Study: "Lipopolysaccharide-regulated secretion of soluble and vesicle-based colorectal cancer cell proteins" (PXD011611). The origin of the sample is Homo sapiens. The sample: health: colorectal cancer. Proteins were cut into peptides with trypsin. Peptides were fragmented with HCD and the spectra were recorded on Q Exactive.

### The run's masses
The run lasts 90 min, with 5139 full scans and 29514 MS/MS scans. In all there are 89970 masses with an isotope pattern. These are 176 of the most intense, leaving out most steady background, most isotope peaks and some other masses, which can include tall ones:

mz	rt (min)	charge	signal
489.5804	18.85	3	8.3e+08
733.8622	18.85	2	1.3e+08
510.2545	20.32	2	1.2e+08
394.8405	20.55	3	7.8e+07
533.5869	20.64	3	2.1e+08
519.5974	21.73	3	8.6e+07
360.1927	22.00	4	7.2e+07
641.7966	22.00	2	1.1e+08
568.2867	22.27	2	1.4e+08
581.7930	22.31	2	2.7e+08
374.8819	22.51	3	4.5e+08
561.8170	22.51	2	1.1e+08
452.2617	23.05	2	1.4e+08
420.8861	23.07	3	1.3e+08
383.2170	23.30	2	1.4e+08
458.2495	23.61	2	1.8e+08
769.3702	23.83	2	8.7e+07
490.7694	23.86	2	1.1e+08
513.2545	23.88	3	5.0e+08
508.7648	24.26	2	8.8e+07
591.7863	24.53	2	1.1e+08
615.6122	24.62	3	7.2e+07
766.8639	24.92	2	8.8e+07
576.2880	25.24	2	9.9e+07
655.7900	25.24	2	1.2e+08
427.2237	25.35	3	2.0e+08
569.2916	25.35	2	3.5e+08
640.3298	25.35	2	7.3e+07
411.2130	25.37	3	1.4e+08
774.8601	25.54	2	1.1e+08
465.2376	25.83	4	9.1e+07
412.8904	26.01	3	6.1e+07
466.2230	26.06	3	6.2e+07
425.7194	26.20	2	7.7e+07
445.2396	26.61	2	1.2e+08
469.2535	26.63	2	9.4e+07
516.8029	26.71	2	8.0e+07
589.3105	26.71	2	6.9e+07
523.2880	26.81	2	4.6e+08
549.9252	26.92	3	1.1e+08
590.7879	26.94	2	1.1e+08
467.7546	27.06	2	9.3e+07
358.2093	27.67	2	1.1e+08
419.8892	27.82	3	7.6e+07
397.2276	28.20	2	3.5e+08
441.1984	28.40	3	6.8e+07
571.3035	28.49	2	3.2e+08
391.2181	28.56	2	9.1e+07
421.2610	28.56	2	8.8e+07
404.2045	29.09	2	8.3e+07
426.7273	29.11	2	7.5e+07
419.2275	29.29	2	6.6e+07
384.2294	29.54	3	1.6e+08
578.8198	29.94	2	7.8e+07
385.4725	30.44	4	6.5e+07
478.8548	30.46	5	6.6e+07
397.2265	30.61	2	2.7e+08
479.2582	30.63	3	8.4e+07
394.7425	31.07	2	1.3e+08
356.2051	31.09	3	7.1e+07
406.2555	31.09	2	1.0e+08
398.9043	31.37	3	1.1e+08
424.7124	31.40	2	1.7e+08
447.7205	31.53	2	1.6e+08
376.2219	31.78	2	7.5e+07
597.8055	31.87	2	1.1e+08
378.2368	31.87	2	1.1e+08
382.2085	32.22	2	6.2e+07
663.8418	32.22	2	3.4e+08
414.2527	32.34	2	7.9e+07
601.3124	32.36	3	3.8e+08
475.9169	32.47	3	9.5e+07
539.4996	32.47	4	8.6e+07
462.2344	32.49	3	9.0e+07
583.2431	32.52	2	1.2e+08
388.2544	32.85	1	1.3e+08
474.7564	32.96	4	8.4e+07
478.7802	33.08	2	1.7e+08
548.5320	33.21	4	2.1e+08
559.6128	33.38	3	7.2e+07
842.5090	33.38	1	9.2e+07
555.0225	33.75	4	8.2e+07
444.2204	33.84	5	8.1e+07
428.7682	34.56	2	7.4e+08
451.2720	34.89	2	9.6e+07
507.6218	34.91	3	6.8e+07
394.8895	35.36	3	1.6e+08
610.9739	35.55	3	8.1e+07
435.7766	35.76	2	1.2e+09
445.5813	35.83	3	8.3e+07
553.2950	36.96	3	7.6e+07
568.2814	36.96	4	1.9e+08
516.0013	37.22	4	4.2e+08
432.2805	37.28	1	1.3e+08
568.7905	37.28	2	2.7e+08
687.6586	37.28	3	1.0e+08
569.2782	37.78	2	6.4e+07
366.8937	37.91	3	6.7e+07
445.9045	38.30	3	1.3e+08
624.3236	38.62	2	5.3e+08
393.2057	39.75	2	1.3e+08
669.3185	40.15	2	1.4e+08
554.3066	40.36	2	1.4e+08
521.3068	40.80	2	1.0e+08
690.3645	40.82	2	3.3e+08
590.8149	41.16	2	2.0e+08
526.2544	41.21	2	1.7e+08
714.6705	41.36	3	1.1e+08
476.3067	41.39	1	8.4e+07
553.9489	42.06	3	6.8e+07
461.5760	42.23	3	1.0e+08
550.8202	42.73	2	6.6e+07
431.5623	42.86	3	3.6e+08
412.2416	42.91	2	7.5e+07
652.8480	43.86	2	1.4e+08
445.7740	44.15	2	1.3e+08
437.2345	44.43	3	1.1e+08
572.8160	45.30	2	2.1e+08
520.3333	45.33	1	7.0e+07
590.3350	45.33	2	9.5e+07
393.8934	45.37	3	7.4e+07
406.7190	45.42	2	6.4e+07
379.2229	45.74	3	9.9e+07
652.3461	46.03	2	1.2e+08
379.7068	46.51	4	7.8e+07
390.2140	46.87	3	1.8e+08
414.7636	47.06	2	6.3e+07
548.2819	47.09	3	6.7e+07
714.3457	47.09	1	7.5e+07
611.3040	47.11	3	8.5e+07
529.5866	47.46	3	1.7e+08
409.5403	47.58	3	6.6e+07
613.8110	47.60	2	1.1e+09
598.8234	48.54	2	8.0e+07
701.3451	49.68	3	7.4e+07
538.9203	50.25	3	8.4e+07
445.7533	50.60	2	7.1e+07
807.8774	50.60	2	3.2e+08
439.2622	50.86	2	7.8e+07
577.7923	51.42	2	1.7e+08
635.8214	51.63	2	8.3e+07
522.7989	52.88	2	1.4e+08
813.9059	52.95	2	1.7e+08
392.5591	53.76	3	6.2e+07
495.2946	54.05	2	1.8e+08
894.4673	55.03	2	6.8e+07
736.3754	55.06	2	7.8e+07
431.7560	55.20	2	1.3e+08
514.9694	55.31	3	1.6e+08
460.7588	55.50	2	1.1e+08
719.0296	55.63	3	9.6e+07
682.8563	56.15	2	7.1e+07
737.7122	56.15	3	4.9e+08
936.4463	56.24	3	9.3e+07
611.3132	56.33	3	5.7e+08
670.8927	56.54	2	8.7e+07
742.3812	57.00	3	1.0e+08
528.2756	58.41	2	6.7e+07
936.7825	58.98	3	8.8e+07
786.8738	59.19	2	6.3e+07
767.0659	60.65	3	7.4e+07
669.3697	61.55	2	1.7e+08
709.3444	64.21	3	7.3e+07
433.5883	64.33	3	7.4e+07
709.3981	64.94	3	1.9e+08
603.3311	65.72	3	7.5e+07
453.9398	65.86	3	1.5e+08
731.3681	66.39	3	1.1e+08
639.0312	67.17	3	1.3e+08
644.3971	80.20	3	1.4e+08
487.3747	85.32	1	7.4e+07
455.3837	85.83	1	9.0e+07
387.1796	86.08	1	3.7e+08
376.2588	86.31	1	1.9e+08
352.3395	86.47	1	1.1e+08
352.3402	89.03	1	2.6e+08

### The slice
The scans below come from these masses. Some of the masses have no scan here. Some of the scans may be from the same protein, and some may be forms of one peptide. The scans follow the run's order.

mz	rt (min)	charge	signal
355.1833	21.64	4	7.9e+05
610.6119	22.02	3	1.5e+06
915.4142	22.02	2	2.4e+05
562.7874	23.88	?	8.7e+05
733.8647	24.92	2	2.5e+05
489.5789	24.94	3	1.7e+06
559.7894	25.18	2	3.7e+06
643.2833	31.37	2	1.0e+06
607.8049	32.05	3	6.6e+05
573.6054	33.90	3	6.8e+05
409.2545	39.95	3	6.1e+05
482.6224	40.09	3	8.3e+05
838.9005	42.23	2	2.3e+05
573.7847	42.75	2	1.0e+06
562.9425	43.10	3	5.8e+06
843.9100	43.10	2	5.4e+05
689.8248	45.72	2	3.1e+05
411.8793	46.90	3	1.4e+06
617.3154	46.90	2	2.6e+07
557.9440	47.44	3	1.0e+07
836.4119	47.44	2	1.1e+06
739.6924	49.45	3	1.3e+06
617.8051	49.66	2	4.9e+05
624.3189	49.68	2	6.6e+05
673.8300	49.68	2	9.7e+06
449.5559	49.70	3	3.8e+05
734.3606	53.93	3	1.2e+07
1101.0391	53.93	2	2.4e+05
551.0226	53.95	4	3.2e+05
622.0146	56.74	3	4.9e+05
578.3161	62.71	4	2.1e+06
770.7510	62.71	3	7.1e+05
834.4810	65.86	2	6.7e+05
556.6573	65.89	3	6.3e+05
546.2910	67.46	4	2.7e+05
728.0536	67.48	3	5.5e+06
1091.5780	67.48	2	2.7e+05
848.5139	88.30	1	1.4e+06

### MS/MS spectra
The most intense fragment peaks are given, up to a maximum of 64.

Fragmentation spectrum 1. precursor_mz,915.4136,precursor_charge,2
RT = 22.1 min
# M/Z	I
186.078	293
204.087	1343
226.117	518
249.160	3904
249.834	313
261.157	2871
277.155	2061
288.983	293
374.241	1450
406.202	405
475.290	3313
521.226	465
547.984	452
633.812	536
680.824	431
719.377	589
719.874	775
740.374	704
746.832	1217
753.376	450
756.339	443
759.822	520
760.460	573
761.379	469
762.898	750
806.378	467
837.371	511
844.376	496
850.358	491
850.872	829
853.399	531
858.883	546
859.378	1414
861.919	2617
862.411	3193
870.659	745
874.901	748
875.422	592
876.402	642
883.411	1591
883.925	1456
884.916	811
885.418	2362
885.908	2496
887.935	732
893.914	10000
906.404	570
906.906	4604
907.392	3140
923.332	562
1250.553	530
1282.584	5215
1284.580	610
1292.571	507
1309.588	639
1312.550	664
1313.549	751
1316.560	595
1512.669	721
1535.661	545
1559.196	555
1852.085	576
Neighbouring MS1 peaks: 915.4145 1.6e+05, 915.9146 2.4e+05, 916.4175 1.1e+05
Likeliest peptide: IYEDGDDDM(+15.99)KR(+0.98)TINK (confidence 90%)
Fragment assignments: y(2)+ 261.157, y(3)+ 374.241, y(4)+ 475.290, y(6)+ 760.460, y(14)++ 858.883, b(2)+ 277.155, b(3)+ 406.202, b(4)+ 521.226, b(8)+ 923.332, y(11)-NH3+ 1292.571, y(13)-H2O+ 1535.661, y(14)-NH3++ 850.358, a(2)+ 249.160, precursor-H2O++ 906.404, precursor-NH3++ 906.906

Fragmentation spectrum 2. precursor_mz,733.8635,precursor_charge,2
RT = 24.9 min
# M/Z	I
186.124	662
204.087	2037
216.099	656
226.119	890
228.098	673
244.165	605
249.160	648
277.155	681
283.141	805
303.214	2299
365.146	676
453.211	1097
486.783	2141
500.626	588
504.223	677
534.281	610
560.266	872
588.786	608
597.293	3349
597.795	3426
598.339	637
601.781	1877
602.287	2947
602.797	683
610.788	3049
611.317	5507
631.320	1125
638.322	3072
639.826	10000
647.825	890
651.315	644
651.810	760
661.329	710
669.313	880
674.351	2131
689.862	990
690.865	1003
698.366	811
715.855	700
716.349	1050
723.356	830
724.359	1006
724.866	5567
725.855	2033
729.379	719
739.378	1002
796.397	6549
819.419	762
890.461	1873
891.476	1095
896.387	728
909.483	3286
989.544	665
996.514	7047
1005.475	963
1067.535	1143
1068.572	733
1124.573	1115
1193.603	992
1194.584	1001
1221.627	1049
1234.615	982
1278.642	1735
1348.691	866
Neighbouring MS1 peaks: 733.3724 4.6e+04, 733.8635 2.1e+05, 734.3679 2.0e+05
Likeliest peptide: STGPGASLGTGYDRK (confidence 99%)
Fragment assignments: y(2)+ 303.214, y(5)+ 638.322, y(6)+ 739.378, y(7)+ 796.397, y(8)+ 909.483, y(9)+ 996.514, y(10)++ 534.281, y(11)+ 1124.573, y(12)+ 1221.627, y(12)++ 611.317, y(13)+ 1278.642, y(13)++ 639.826, y(8)-H2O+ 891.476, y(12)-NH3++ 602.797, y(13)-NH3++ 631.320, b(3)-H2O+ 228.098, b(6)-H2O+ 453.211, b(14)-H2O++ 651.810, precursor-H2O++ 724.866, GAS internal 216.099, PGA internal 226.119, GPGA internal 283.141

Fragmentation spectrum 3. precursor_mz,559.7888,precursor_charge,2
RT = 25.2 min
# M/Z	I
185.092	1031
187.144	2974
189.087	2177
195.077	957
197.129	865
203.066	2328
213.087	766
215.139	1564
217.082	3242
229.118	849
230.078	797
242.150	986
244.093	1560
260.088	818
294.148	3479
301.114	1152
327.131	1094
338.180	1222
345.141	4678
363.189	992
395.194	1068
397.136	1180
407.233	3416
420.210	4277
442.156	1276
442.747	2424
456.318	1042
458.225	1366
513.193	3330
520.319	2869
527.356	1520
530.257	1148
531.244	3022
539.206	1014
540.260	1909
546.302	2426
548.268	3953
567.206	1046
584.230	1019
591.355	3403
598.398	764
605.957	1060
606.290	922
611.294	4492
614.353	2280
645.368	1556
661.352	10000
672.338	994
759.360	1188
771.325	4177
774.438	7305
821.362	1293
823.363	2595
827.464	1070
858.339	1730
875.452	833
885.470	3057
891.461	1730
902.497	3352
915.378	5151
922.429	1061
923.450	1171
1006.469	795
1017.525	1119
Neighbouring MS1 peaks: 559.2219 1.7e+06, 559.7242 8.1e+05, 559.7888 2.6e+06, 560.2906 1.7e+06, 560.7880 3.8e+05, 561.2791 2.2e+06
Likeliest peptide: TDQLLQGSEK (confidence 99%)
Fragment assignments: y(3)+ 363.189, y(4)+ 420.210, y(5)+ 548.268, y(6)+ 661.352, y(7)+ 774.438, y(8)+ 902.497, y(9)+ 1017.525, b(2)+ 217.082, b(3)+ 345.141, b(4)+ 458.225, y(5)-H2O+ 530.257, y(5)-NH3+ 531.244, y(8)-NH3+ 885.470, y(8)-H2O++ 442.747, b(3)-H2O+ 327.131, a(2)+ 189.087

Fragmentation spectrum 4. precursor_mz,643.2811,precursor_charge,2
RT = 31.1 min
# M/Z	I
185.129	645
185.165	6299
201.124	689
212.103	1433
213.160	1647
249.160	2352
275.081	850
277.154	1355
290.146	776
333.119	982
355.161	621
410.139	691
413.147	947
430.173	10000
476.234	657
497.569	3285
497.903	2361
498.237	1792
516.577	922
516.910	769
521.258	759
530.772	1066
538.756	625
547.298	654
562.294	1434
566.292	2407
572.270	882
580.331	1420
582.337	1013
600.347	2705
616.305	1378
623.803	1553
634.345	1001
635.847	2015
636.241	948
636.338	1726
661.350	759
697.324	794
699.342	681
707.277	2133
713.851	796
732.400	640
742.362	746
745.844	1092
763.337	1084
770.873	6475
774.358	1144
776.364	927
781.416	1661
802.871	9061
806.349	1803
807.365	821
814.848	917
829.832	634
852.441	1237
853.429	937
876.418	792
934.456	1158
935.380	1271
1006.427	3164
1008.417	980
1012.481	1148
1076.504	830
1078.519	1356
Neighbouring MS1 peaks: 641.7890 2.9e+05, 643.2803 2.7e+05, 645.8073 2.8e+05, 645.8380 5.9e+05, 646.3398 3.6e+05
Likeliest peptide: FDM(+15.99)LM(+15.99)SPEGAR (confidence 90%)
Fragment assignments: y(6)+ 616.305, y(7)+ 763.337, y(8)+ 876.418, b(3)+ 410.139, y(7)-CH4SO+ 699.342, y(9)-NH3+ 1006.427

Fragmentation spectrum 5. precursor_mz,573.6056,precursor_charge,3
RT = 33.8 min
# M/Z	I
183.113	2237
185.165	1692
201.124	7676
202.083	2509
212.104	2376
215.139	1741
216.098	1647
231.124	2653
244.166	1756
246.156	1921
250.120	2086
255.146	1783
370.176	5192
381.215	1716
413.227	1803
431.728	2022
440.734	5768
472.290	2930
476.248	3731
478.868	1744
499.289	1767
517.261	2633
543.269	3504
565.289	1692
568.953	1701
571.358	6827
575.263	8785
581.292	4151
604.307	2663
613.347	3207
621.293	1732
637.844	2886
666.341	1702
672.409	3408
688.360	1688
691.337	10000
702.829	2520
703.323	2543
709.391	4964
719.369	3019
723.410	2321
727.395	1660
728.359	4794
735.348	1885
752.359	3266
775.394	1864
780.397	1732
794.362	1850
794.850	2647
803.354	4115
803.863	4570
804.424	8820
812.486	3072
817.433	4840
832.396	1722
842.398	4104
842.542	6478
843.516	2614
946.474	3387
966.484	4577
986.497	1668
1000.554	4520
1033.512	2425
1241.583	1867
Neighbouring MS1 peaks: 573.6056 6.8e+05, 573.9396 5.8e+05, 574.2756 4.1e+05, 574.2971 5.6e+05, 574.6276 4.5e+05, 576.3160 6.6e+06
Likeliest peptide: ISNYGW(+31.99)DQSDKFVK (confidence 40%)
Fragment assignments: y(6)+ 723.410, y(8)+ 966.484, y(10)+ 1241.583, y(10)++ 621.293, y(11)++ 702.829, y(13)++ 803.354, b(2)+ 201.124, y(13)-H2O++ 794.362, y(13)-NH3++ 794.850, b(2)-H2O+ 183.113, y(13)++ M+1 803.863

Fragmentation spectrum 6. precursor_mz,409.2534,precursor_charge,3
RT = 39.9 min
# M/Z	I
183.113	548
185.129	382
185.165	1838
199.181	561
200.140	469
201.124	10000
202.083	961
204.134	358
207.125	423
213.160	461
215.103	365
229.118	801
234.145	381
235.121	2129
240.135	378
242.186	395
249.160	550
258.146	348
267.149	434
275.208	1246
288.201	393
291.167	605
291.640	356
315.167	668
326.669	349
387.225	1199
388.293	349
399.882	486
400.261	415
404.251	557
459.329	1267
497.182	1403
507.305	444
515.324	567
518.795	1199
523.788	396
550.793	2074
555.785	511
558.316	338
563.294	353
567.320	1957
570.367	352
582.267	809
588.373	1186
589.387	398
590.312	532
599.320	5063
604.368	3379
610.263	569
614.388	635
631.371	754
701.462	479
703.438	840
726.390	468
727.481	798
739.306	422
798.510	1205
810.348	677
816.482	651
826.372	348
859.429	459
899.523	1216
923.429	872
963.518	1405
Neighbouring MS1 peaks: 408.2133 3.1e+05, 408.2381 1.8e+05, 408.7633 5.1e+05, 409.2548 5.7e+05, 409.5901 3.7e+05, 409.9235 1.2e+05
Likeliest peptide: LSNLALVKPE(+14.02)K (confidence 75%)
Fragment assignments: y(3)+ 387.225, y(4)+ 515.324, y(5)+ 614.388, y(7)+ 798.510, b(2)+ 201.124, b(3)+ 315.167, y(4)-H2O++ 249.160, b(2)-H2O+ 183.113

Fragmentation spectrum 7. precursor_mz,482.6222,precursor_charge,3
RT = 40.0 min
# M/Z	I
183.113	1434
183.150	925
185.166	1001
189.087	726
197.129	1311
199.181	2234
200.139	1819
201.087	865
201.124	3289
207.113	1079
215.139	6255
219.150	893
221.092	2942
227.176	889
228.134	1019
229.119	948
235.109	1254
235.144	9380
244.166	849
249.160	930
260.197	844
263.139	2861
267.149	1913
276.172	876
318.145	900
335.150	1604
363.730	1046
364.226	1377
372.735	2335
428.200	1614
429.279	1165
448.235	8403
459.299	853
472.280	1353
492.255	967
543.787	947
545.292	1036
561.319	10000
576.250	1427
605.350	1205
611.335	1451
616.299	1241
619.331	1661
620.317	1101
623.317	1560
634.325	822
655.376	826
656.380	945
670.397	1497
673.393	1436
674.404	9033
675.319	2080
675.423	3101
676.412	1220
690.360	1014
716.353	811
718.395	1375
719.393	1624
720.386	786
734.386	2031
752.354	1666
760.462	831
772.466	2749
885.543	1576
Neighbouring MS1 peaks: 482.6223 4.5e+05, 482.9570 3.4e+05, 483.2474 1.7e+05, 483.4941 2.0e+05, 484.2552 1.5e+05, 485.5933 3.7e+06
Likeliest peptide: KVKTDTVLILC(+57.02)R (confidence 90%)
Fragment assignments: y(2)+ 335.150, y(3)+ 448.235, y(4)+ 561.319, y(5)+ 674.404, b(6)+ 673.393, b(7)+ 772.466, b(8)+ 885.543, b(6)-H2O+ 655.376

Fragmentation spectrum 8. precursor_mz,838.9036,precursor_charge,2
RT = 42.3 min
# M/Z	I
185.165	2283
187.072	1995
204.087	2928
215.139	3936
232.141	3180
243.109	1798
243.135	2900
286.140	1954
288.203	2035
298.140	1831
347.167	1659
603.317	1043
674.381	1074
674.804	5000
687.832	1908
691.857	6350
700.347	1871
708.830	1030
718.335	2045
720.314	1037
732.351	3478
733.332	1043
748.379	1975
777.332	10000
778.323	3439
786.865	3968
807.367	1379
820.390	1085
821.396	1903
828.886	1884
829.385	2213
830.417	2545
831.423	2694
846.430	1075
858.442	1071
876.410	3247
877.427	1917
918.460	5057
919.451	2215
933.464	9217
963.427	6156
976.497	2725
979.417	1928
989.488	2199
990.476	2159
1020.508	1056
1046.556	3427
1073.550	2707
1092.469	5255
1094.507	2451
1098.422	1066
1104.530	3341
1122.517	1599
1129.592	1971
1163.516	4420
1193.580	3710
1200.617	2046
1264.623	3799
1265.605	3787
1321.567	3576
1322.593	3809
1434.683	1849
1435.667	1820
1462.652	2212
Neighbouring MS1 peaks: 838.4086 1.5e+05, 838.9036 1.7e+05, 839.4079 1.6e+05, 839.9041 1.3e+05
Likeliest peptide: EILGTAQ(+0.98)SVGC(+57.02)NVDGR (confidence 99%)
Fragment assignments: y(2)+ 232.141, y(3)+ 347.167, y(6)+ 720.314, y(7)+ 777.332, y(8)+ 876.410, y(9)+ 963.427, y(10)+ 1092.469, y(11)+ 1163.516, y(13)+ 1321.567, y(14)+ 1434.683, b(2)+ 243.135, y(14)-H2O++ 708.830, a(2)+ 215.139

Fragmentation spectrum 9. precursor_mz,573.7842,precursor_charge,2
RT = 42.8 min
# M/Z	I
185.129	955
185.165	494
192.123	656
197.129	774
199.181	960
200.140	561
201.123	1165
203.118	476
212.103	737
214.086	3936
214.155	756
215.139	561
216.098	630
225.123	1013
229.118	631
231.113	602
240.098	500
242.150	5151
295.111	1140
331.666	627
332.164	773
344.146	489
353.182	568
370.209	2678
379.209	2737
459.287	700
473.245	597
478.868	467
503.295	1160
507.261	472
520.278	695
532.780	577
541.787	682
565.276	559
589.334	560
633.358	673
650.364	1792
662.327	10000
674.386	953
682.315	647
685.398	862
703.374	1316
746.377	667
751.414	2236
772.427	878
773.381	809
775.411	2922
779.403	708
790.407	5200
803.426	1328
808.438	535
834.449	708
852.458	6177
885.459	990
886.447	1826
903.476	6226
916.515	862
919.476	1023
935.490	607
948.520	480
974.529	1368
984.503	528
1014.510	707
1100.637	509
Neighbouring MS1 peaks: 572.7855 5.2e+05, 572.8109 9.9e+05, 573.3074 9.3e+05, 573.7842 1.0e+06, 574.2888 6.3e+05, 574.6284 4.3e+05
Likeliest peptide: FM(+15.99)TTFSQLR (confidence 99%)
Fragment assignments: y(4)+ 503.295, y(5)+ 650.364, y(6)+ 751.414, y(7)+ 852.458, b(2)+ 295.111, y(7)-H2O+ 834.449, b(2)-CH4SO+ 231.113, b(3)-CH4SO+ 332.164, precursor-CH4SO++ 541.787, precursor-NH3++ 565.276
Probable second peptide in the scan: LQQLPADFGR/2 at m/z 572.81, with b(2)+ 242.150, b(3)+ 370.209, y(3)+ 379.209, y(6)+ 662.327, y(7)+ 775.411, y(8)+ 903.476

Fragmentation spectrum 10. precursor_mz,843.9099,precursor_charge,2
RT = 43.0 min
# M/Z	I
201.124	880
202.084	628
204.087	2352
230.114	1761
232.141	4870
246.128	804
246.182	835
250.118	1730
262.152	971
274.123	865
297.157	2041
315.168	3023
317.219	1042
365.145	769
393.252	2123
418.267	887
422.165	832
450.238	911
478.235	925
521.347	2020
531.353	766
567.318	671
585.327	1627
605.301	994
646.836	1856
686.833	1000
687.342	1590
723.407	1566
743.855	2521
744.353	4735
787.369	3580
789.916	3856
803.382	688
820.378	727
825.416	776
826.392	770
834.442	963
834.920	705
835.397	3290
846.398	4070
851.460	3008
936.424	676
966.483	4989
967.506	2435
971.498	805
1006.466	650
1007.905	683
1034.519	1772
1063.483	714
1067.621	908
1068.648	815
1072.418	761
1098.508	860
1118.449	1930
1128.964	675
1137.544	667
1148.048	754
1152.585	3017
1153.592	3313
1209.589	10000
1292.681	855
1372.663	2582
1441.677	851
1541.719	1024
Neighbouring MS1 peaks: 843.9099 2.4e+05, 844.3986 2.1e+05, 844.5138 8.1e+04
Likeliest peptide: ISNYGWDQSDKFVK (confidence 99%)
Fragment assignments: y(2)+ 246.182, y(3)+ 393.252, y(4)+ 521.347, y(6)+ 723.407, y(7)+ 851.460, y(8)+ 966.483, y(9)+ 1152.585, y(10)+ 1209.589, y(10)++ 605.301, y(11)+ 1372.663, y(11)++ 686.833, y(12)++ 743.855, y(13)++ 787.369, b(2)+ 201.124, b(3)+ 315.168, b(4)+ 478.235, y(7)-NH3+ 834.442, b(3)-H2O+ 297.157, a(4)+ 450.238, precursor-NH3++ 835.397, SN internal 202.084, SNY internal 365.145, y(9)+ M+1 1153.592

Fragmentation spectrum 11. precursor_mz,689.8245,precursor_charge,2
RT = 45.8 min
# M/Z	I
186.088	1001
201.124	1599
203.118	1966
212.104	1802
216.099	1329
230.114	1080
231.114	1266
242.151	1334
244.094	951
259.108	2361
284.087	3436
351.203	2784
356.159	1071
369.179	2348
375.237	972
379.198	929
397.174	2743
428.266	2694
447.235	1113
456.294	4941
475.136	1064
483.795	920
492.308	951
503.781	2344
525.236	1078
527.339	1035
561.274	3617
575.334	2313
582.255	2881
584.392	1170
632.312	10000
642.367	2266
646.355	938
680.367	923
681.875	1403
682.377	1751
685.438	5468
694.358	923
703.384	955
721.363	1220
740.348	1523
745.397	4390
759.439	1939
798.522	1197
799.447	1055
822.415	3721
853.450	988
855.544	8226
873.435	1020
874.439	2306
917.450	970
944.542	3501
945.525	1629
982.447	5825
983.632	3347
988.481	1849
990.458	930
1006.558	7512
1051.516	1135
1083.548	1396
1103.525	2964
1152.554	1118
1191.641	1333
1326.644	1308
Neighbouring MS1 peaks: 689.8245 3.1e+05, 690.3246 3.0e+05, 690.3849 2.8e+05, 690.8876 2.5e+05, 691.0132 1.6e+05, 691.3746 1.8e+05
Likeliest peptide: EPGLC(+57.02)TW(+31.99)QSLR (confidence 40%)
Fragment assignments: y(3)+ 375.237, y(5)+ 721.363, y(6)+ 822.415, y(7)+ 982.447, y(9)+ 1152.554, b(4)-H2O+ 379.198

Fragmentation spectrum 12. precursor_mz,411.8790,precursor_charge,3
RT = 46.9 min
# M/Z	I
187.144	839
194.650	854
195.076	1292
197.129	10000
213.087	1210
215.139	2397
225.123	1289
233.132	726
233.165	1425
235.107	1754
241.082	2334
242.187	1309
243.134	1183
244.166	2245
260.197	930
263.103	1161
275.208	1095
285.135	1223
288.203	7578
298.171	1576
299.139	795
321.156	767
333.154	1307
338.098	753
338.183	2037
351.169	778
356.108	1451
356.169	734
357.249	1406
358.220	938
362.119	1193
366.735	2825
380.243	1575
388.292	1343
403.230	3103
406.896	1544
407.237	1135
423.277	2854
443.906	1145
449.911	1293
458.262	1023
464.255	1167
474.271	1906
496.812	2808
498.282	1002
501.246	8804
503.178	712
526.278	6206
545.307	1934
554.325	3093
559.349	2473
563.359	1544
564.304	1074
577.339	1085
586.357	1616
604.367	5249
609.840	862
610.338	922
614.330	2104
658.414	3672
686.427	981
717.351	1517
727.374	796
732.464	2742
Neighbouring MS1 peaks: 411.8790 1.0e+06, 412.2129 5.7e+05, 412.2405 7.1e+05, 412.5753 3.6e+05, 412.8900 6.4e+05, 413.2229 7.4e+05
Likeliest peptide: GFQALGDAADIR (confidence 90%)
Fragment assignments: y(2)+ 288.203, y(3)+ 403.230, y(4)+ 474.271, y(5)+ 545.307, y(7)+ 717.351, b(3)+ 333.154

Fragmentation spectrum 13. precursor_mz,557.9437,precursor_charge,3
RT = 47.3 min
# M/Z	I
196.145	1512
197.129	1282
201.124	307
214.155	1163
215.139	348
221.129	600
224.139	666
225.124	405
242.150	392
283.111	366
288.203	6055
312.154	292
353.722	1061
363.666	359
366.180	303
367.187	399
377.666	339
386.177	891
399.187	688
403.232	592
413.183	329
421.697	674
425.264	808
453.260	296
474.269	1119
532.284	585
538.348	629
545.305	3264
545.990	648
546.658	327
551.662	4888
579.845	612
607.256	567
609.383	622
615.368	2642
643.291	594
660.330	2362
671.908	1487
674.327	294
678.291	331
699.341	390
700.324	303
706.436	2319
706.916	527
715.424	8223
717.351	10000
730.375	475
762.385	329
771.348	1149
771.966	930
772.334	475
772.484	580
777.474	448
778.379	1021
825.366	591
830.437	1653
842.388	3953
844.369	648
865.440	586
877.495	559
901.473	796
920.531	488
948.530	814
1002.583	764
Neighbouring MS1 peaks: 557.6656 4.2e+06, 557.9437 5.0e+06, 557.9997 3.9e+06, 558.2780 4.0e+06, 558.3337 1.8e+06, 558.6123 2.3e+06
Relative to scan 12, the neutral mass is about 438.19 Da heavier. The peaks in common include scan 12's y(2)+, y(3)+, y(4)+, y(5)+ and y(7)+. Moved by the same mass: scan 12's b(3)+ to 771.348 (b(6)+ here).
Likeliest peptide: M(+15.99)YKGFQALGDAADIR (confidence 99%)
Fragment assignments: y(2)+ 288.203, y(3)+ 403.232, y(4)+ 474.269, y(5)+ 545.305, y(6)+ 660.330, y(7)+ 717.351, y(8)+ 830.437, y(9)+ 901.473, b(5)+ 643.291, b(6)+ 771.348, b(6)++ 386.177, b(7)+ 842.388, b(7)++ 421.697, y(7)-H2O+ 699.341, y(7)-NH3+ 700.324, b(6)-NH3++ 377.666, b(7)-NH3+ 825.366, b(7)-NH3++ 413.183, a(2)+ 283.111
Probable second peptide in the scan: QLSLARPQAPALHLR/3 at m/z 557.67, with b(2)+ 242.150, y(3)+ 425.264, y(4)+ 538.348, y(5)+ 609.383, y(6)+ 706.436, y(7)+ 777.474, y(9)+ 1002.583

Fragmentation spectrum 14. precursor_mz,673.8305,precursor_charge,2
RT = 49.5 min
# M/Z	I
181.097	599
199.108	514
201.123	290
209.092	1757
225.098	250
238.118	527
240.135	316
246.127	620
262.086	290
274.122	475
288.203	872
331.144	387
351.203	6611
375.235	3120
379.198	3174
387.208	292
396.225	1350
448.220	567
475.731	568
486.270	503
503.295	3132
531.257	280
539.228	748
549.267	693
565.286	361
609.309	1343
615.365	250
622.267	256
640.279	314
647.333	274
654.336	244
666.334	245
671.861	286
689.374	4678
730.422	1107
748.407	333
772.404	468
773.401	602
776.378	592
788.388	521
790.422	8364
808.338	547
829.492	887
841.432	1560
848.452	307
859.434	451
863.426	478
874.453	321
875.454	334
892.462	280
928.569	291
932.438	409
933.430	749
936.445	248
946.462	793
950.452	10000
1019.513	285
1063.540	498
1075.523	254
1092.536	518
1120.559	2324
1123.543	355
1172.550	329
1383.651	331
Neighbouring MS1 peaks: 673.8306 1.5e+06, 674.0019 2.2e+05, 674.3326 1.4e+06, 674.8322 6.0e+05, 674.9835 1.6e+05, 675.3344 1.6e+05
Likeliest peptide: EPGLC(+57.02)TWQSLR (confidence 99%)
Fragment assignments: y(2)+ 288.203, y(3)+ 375.235, y(4)+ 503.295, y(5)+ 689.374, y(6)+ 790.422, y(7)+ 950.452, y(7)++ 475.731, y(8)+ 1063.540, y(9)+ 1120.559, y(10)++ 609.309, b(10)+ 1172.550, y(4)-NH3+ 486.270, y(6)-H2O+ 772.404, y(6)-NH3+ 773.401, y(7)-H2O+ 932.438, y(7)-NH3+ 933.430, b(2)-H2O+ 209.092, b(4)-H2O+ 379.198, b(5)-H2O+ 539.228, b(6)-H2O+ 640.279, a(2)+ 199.108, SL internal 201.123, LC(+57.02)-CO internal 246.127, C(+57.02)T internal 262.086, LC(+57.02) internal 274.122, GLC(+57.02) internal 331.144
Probable second peptide in the scan: VRDTYLDTQVVGQTGVIR/3 at m/z 674.04, with y(7)+ 730.422, y(8)+ 829.492, b(7)+ 863.426, b(9)+ 1092.536

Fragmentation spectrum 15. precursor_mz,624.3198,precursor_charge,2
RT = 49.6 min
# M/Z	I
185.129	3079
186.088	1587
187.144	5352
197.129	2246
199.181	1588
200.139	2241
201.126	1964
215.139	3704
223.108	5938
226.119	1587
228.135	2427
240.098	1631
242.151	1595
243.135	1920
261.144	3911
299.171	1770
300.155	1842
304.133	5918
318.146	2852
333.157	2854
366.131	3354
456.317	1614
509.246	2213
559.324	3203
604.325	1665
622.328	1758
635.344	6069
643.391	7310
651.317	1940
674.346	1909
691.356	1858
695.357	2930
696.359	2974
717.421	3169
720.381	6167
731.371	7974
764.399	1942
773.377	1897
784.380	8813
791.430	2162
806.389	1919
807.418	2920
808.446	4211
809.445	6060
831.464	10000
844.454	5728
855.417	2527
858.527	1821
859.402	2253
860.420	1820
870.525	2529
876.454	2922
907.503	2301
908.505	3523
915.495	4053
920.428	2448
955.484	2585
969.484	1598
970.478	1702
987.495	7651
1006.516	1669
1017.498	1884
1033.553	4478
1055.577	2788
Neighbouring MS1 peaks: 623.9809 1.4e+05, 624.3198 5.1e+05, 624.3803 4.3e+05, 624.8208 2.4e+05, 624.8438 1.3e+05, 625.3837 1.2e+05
Likeliest peptide: not identified

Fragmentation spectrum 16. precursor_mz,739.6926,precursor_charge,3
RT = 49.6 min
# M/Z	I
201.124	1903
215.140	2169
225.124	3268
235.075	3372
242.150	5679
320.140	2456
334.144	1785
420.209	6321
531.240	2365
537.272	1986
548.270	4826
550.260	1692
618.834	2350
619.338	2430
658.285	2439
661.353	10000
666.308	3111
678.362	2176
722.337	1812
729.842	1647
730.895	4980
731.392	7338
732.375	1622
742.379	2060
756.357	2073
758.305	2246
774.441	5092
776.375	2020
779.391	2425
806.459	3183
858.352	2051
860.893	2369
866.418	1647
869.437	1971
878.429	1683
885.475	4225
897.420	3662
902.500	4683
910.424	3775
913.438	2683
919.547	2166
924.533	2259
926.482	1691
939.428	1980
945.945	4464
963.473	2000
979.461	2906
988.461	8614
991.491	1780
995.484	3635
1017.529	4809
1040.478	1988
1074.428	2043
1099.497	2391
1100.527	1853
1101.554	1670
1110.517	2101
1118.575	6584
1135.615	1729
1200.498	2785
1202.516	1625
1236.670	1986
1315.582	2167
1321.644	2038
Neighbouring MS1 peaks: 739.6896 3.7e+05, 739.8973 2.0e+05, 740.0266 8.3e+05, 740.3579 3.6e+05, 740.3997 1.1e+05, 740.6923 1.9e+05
Relative to scan 3, the neutral mass is about 1098.49 Da heavier. Shared peaks include that scan's y(4)+, y(5)+, y(6)+, y(7)+, y(8)+ and y(9)+. Shifted by that mass: that scan's b(2)+ to 1315.582 (b(11)+ here).
Likeliest peptide: LQSGTHC(+57.02)LW(+15.99)TDQLLQGSEK (confidence 85%)
Fragment assignments: y(4)+ 420.209, y(5)+ 548.270, y(6)+ 661.353, y(7)+ 774.441, y(8)+ 902.500, y(9)+ 1017.529, y(10)+ 1118.575, y(17)++ 988.461, b(2)+ 242.150, b(8)+ 897.420, b(9)+ 1099.497, b(9)++ 550.260, b(11)+ 1315.582, b(11)++ 658.285, y(5)-NH3+ 531.240, y(8)-NH3+ 885.475, y(10)-NH3+ 1101.554, y(17)-H2O++ 979.461, b(2)-NH3+ 225.124, a(8)+ 869.437

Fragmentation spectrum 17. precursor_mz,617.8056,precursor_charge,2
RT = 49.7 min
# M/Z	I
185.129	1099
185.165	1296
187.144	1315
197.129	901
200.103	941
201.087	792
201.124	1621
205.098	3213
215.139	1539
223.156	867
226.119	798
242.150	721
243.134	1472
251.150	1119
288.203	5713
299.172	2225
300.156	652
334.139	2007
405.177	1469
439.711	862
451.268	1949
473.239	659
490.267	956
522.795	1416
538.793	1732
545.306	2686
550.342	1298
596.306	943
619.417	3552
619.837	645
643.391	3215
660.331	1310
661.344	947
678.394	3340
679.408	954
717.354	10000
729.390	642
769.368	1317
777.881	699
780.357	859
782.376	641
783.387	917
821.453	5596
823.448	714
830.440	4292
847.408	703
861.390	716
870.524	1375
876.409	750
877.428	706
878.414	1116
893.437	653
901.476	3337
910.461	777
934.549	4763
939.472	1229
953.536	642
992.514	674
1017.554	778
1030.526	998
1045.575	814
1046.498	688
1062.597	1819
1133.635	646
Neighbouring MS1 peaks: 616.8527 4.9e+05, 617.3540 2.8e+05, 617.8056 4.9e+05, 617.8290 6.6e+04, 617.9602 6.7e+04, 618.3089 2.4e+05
Relative to scan 12, the neutral mass is about 0.98 Da heavier. Shared peaks include that scan's y(2)+, y(5)+ and y(7)+. Shifted by that mass: that scan's b(3)+ to 334.139.
Likeliest peptide: GFQ(+0.98)ALGDAADIR (confidence 99%)
Fragment assignments: y(2)+ 288.203, y(5)+ 545.306, y(6)+ 660.331, y(7)+ 717.354, y(8)+ 830.440, y(9)+ 901.476, y(10)+ 1030.526, b(2)+ 205.098, b(3)+ 334.139, b(4)+ 405.177, ALG internal 242.150, ADI internal 300.156

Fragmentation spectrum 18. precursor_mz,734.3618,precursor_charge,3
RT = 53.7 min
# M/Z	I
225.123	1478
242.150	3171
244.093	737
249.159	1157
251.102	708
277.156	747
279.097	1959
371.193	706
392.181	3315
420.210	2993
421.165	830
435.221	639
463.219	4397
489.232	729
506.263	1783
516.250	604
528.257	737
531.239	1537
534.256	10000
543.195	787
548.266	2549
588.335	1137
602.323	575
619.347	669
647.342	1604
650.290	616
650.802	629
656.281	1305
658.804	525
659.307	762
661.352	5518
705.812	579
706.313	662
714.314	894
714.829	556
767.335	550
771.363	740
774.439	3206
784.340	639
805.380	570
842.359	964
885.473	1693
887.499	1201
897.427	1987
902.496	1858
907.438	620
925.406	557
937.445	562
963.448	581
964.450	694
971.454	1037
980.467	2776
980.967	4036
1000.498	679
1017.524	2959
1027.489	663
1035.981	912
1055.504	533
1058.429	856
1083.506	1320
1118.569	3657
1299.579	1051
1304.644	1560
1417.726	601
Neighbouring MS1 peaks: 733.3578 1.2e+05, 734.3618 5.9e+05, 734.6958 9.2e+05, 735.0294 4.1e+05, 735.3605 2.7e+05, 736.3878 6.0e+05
Relative to scan 16, the neutral mass is about 15.99 Da lighter. Shared peaks include that scan's b(8)+, y(4)+, y(5)+, y(6)+, y(7)+, y(8)+, y(9)+ and y(10)+. Moved by the same mass, divided by the ion's charge: scan 16's b(9)+ to 1083.506, b(11)+ to 1299.579, b(11)++ to 650.290, y(17)++ to 980.467.
Likeliest peptide: LQSGTHC(+57.02)LWTDQLLQGSEK (confidence 99%)
Fragment assignments: y(4)+ 420.210, y(5)+ 548.266, y(6)+ 661.352, y(7)+ 774.439, y(8)+ 902.496, y(9)+ 1017.524, y(10)+ 1118.569, y(11)+ 1304.644, y(12)+ 1417.726, y(17)++ 980.467, b(2)+ 242.150, b(7)+ 784.340, b(8)+ 897.427, b(9)+ 1083.506, b(11)+ 1299.579, b(11)++ 650.290, b(12)++ 714.314, y(5)-NH3+ 531.239, y(8)-NH3+ 885.473, y(9)-NH3+ 1000.498, y(17)-H2O++ 971.454, y(18)-NH3++ 1035.981, b(2)-NH3+ 225.123, b(12)-NH3++ 705.812, a(9)+ 1055.504, DQ internal 244.093, b(12)-NH3++ M+1 706.313, y(17)++ M+1 980.967

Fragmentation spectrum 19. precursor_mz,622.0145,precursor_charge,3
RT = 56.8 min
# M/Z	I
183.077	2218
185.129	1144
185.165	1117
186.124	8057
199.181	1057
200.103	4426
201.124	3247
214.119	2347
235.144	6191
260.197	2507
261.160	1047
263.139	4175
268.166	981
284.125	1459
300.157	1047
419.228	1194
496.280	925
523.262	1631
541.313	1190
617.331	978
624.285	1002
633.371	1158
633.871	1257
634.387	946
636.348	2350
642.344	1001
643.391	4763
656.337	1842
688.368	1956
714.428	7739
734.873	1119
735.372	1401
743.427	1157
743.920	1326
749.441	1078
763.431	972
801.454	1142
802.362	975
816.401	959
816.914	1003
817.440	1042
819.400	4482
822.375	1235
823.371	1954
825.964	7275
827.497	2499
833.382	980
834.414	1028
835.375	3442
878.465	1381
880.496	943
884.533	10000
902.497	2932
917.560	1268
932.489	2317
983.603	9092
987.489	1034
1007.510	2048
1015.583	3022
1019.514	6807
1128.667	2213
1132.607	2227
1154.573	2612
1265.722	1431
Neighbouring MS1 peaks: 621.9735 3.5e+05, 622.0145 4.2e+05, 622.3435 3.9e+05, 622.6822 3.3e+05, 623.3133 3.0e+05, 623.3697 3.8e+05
Likeliest peptide: NVSGQIHLITLANNELK (confidence 99%)
Fragment assignments: y(2)+ 260.197, y(5)+ 617.331, y(6)+ 688.368, y(7)+ 801.454, y(8)+ 902.497, y(9)+ 1015.583, y(10)+ 1128.667, y(11)+ 1265.722, y(11)++ 633.371, y(15)++ 825.964, b(2)+ 214.119, y(5)-H2O++ 300.157, y(15)-NH3++ 817.440, b(3)-NH3+ 284.125, a(2)+ 186.124, y(11)++ M+1 633.871
Probable second peptide in the scan: AQVDSSFLSLYDSHVAK/3 at m/z 622.98, with b(2)+ 200.103, y(5)+ 541.313, y(6)+ 656.337, y(7)+ 819.400, y(8)+ 932.489, y(9)+ 1019.514, y(10)+ 1132.607

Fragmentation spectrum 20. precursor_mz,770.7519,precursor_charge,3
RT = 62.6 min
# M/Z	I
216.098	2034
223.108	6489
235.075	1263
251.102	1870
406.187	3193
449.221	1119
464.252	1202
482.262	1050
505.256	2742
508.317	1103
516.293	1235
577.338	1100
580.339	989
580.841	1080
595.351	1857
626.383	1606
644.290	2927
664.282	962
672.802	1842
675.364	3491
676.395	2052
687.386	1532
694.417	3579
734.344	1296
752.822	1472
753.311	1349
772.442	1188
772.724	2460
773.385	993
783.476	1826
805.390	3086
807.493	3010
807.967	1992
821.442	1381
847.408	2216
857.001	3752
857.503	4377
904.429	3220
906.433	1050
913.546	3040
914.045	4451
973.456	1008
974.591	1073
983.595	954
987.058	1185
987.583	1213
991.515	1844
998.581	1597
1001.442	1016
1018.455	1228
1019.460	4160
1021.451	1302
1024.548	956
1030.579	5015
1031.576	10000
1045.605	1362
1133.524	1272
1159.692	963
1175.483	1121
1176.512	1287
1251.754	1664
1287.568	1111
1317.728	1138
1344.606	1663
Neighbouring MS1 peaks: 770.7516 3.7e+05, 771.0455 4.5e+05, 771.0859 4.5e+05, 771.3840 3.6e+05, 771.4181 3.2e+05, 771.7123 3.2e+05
Likeliest peptide: SYSM(+15.99)IVNNLLKPISVEGSSKK (confidence 90%)
Fragment assignments: y(8)+ 821.442, y(10)+ 1031.576, y(10)++ 516.293, y(11)++ 580.339, y(16)++ 857.001, y(17)++ 913.546, y(18)++ 987.058, y(19)++ 1030.579, y(19)+++ 687.386, b(2)+ 251.102, y(19)-CH4SO++ 998.581, a(2)+ 223.108, y(11)++ M+1 580.841, y(16)++ M+1 857.503, y(17)++ M+1 914.045

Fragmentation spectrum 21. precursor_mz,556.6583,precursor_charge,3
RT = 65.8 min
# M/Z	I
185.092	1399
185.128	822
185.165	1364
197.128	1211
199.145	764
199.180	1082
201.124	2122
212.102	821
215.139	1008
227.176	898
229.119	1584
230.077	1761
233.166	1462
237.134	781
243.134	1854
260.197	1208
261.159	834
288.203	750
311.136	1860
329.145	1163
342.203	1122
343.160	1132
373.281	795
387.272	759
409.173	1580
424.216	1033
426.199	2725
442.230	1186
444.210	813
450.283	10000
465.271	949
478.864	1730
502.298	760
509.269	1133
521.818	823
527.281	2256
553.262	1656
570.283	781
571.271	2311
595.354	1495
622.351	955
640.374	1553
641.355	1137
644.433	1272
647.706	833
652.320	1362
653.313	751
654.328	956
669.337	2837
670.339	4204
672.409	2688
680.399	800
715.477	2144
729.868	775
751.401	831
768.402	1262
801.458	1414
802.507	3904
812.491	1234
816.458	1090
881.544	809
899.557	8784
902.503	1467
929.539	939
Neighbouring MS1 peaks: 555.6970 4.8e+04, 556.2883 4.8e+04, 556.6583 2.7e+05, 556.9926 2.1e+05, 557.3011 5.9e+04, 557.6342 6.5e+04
Likeliest peptide: Q(+0.98)AQIEVVPSASALIIK (confidence 85%) / QAQ(+0.98)IEVVPSASALIIK (confidence 15%)
Fragment assignments for the leading candidate: y(2)+ 260.197, y(3)+ 373.281, y(6)+ 644.433, y(7)+ 715.477, y(8)+ 802.507, y(9)+ 899.557, y(9)++ 450.283, b(3)+ 329.145, b(4)+ 442.230, b(5)+ 571.271, b(6)+ 670.339, y(9)-H2O+ 881.544, b(3)-H2O+ 311.136, b(4)-H2O+ 424.216, b(5)-H2O+ 553.262, b(6)-NH3+ 653.313, b(7)-H2O+ 751.401, PS internal 185.092, AL internal 185.128, VP internal 197.128, VV internal 199.145, LI-CO internal 199.180, EV-CO internal 201.124, IE-CO internal 215.139, LI internal 227.176, EV internal 229.119, IE internal 243.134, IEV internal 342.203, PSAS internal 343.160, PSASAL internal 527.281

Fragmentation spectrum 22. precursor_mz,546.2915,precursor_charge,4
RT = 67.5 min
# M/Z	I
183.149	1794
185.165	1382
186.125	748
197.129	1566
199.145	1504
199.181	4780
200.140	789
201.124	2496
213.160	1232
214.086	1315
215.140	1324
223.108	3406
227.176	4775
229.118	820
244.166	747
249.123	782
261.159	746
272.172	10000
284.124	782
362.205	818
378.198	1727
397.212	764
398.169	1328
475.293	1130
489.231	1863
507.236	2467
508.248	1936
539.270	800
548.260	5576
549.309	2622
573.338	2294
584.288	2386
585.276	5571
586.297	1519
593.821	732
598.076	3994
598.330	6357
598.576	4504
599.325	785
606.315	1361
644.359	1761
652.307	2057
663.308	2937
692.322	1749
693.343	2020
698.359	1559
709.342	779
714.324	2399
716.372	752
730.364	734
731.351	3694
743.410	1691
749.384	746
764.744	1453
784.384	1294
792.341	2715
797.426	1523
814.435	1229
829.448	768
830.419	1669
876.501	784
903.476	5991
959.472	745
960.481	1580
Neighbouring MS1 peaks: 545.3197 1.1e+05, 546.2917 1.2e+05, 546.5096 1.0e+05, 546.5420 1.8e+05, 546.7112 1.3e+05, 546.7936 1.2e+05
Likeliest peptide: SYSM(+15.99)IVNNLLKPISVEGSSK (confidence 90%)
Fragment assignments: y(4)+ 378.198, y(5)+ 507.236, y(6)+ 606.315, y(7)+ 693.343, y(9)+ 903.476, y(14)++ 743.410, y(5)-H2O+ 489.231, b(15)-H2O++ 829.448, a(2)+ 223.108

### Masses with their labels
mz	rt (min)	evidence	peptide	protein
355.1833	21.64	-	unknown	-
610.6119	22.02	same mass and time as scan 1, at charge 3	IYEDGDDDM(+15.99)KR(+0.98)TINK	CACYBP
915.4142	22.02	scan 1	IYEDGDDDM(+15.99)KR(+0.98)TINK	CACYBP
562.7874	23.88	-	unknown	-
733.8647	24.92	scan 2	STGPGASLGTGYDRK	CLDN3
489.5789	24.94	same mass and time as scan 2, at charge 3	STGPGASLGTGYDRK	CLDN3
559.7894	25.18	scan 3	TDQLLQGSEK	TIMP1
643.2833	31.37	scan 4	FDM(+15.99)LM(+15.99)SPEGAR	LRRC20
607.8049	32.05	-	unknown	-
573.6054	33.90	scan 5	ISNYGW(+31.99)DQSDKFVK (only a guess)	CACYBP, if the peptide is right
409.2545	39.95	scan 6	LSNLALVKPE(+14.02)K (uncertain)	PDCD5, if the peptide is right
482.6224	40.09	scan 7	KVKTDTVLILC(+57.02)R	CACYBP
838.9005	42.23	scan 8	EILGTAQ(+0.98)SVGC(+57.02)NVDGR	RPL12
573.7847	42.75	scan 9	FM(+15.99)TTFSQLR	LRRC20
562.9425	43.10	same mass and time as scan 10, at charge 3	ISNYGWDQSDKFVK	CACYBP
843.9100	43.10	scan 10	ISNYGWDQSDKFVK	CACYBP
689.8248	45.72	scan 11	EPGLC(+57.02)TW(+31.99)QSLR (only a guess)	TIMP1, if the peptide is right
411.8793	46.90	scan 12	GFQALGDAADIR	TIMP1
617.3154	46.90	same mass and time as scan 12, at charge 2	GFQALGDAADIR	TIMP1
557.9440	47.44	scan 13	M(+15.99)YKGFQALGDAADIR	TIMP1
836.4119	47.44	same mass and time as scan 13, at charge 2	M(+15.99)YKGFQALGDAADIR	TIMP1
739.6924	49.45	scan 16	LQSGTHC(+57.02)LW(+15.99)TDQLLQGSEK	TIMP1
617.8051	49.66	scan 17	GFQ(+0.98)ALGDAADIR	TIMP1
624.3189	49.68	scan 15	unknown	-
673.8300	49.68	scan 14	EPGLC(+57.02)TWQSLR	TIMP1
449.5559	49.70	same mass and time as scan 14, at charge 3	EPGLC(+57.02)TWQSLR	TIMP1
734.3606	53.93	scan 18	LQSGTHC(+57.02)LWTDQLLQGSEK	TIMP1
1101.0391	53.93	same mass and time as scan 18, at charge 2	LQSGTHC(+57.02)LWTDQLLQGSEK	TIMP1
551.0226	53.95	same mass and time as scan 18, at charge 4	LQSGTHC(+57.02)LWTDQLLQGSEK	TIMP1
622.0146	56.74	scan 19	NVSGQIHLITLANNELK	LRRC20
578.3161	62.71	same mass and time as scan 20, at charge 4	SYSM(+15.99)IVNNLLKPISVEGSSKK	CACYBP
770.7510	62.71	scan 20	SYSM(+15.99)IVNNLLKPISVEGSSKK	CACYBP
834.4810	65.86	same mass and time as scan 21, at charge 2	Q(+0.98)AQIEVVPSASALIIK (site uncertain)	RPL12
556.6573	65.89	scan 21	Q(+0.98)AQIEVVPSASALIIK (site uncertain)	RPL12
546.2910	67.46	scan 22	SYSM(+15.99)IVNNLLKPISVEGSSK	CACYBP
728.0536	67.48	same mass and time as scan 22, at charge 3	SYSM(+15.99)IVNNLLKPISVEGSSK	CACYBP
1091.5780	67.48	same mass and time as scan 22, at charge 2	SYSM(+15.99)IVNNLLKPISVEGSSK	CACYBP
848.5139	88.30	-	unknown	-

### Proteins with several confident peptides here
- Scans 1, 7, 10, 20 and 22: 5 peptides of Calcyclin-binding protein (CACYBP, Q9HB71). These scans cover residues 75-88, 124-155 and 198-212 of its 228 residues. Scan 5 may belong here too.
- Scans 3, 12, 13, 14, 16, 17 and 18: 5 peptides of Metalloproteinase inhibitor 1 (TIMP1, P01033). These scans cover residues 68-82, 162-180 and 193-203 of its 207 residues. Scan 11 may belong here too.
- Scans 4, 9 and 19: 3 peptides of Leucine-rich repeat-containing protein 20 (LRRC20, Q8TCA0). These scans cover residues 47-63, 69-77 and 170-180 of its 184 residues.
- Scans 8 and 21: 2 peptides of Large ribosomal subunit protein uL11 (RPL12, P30050). These scans cover residues 68-83 and 131-146 of its 165 residues.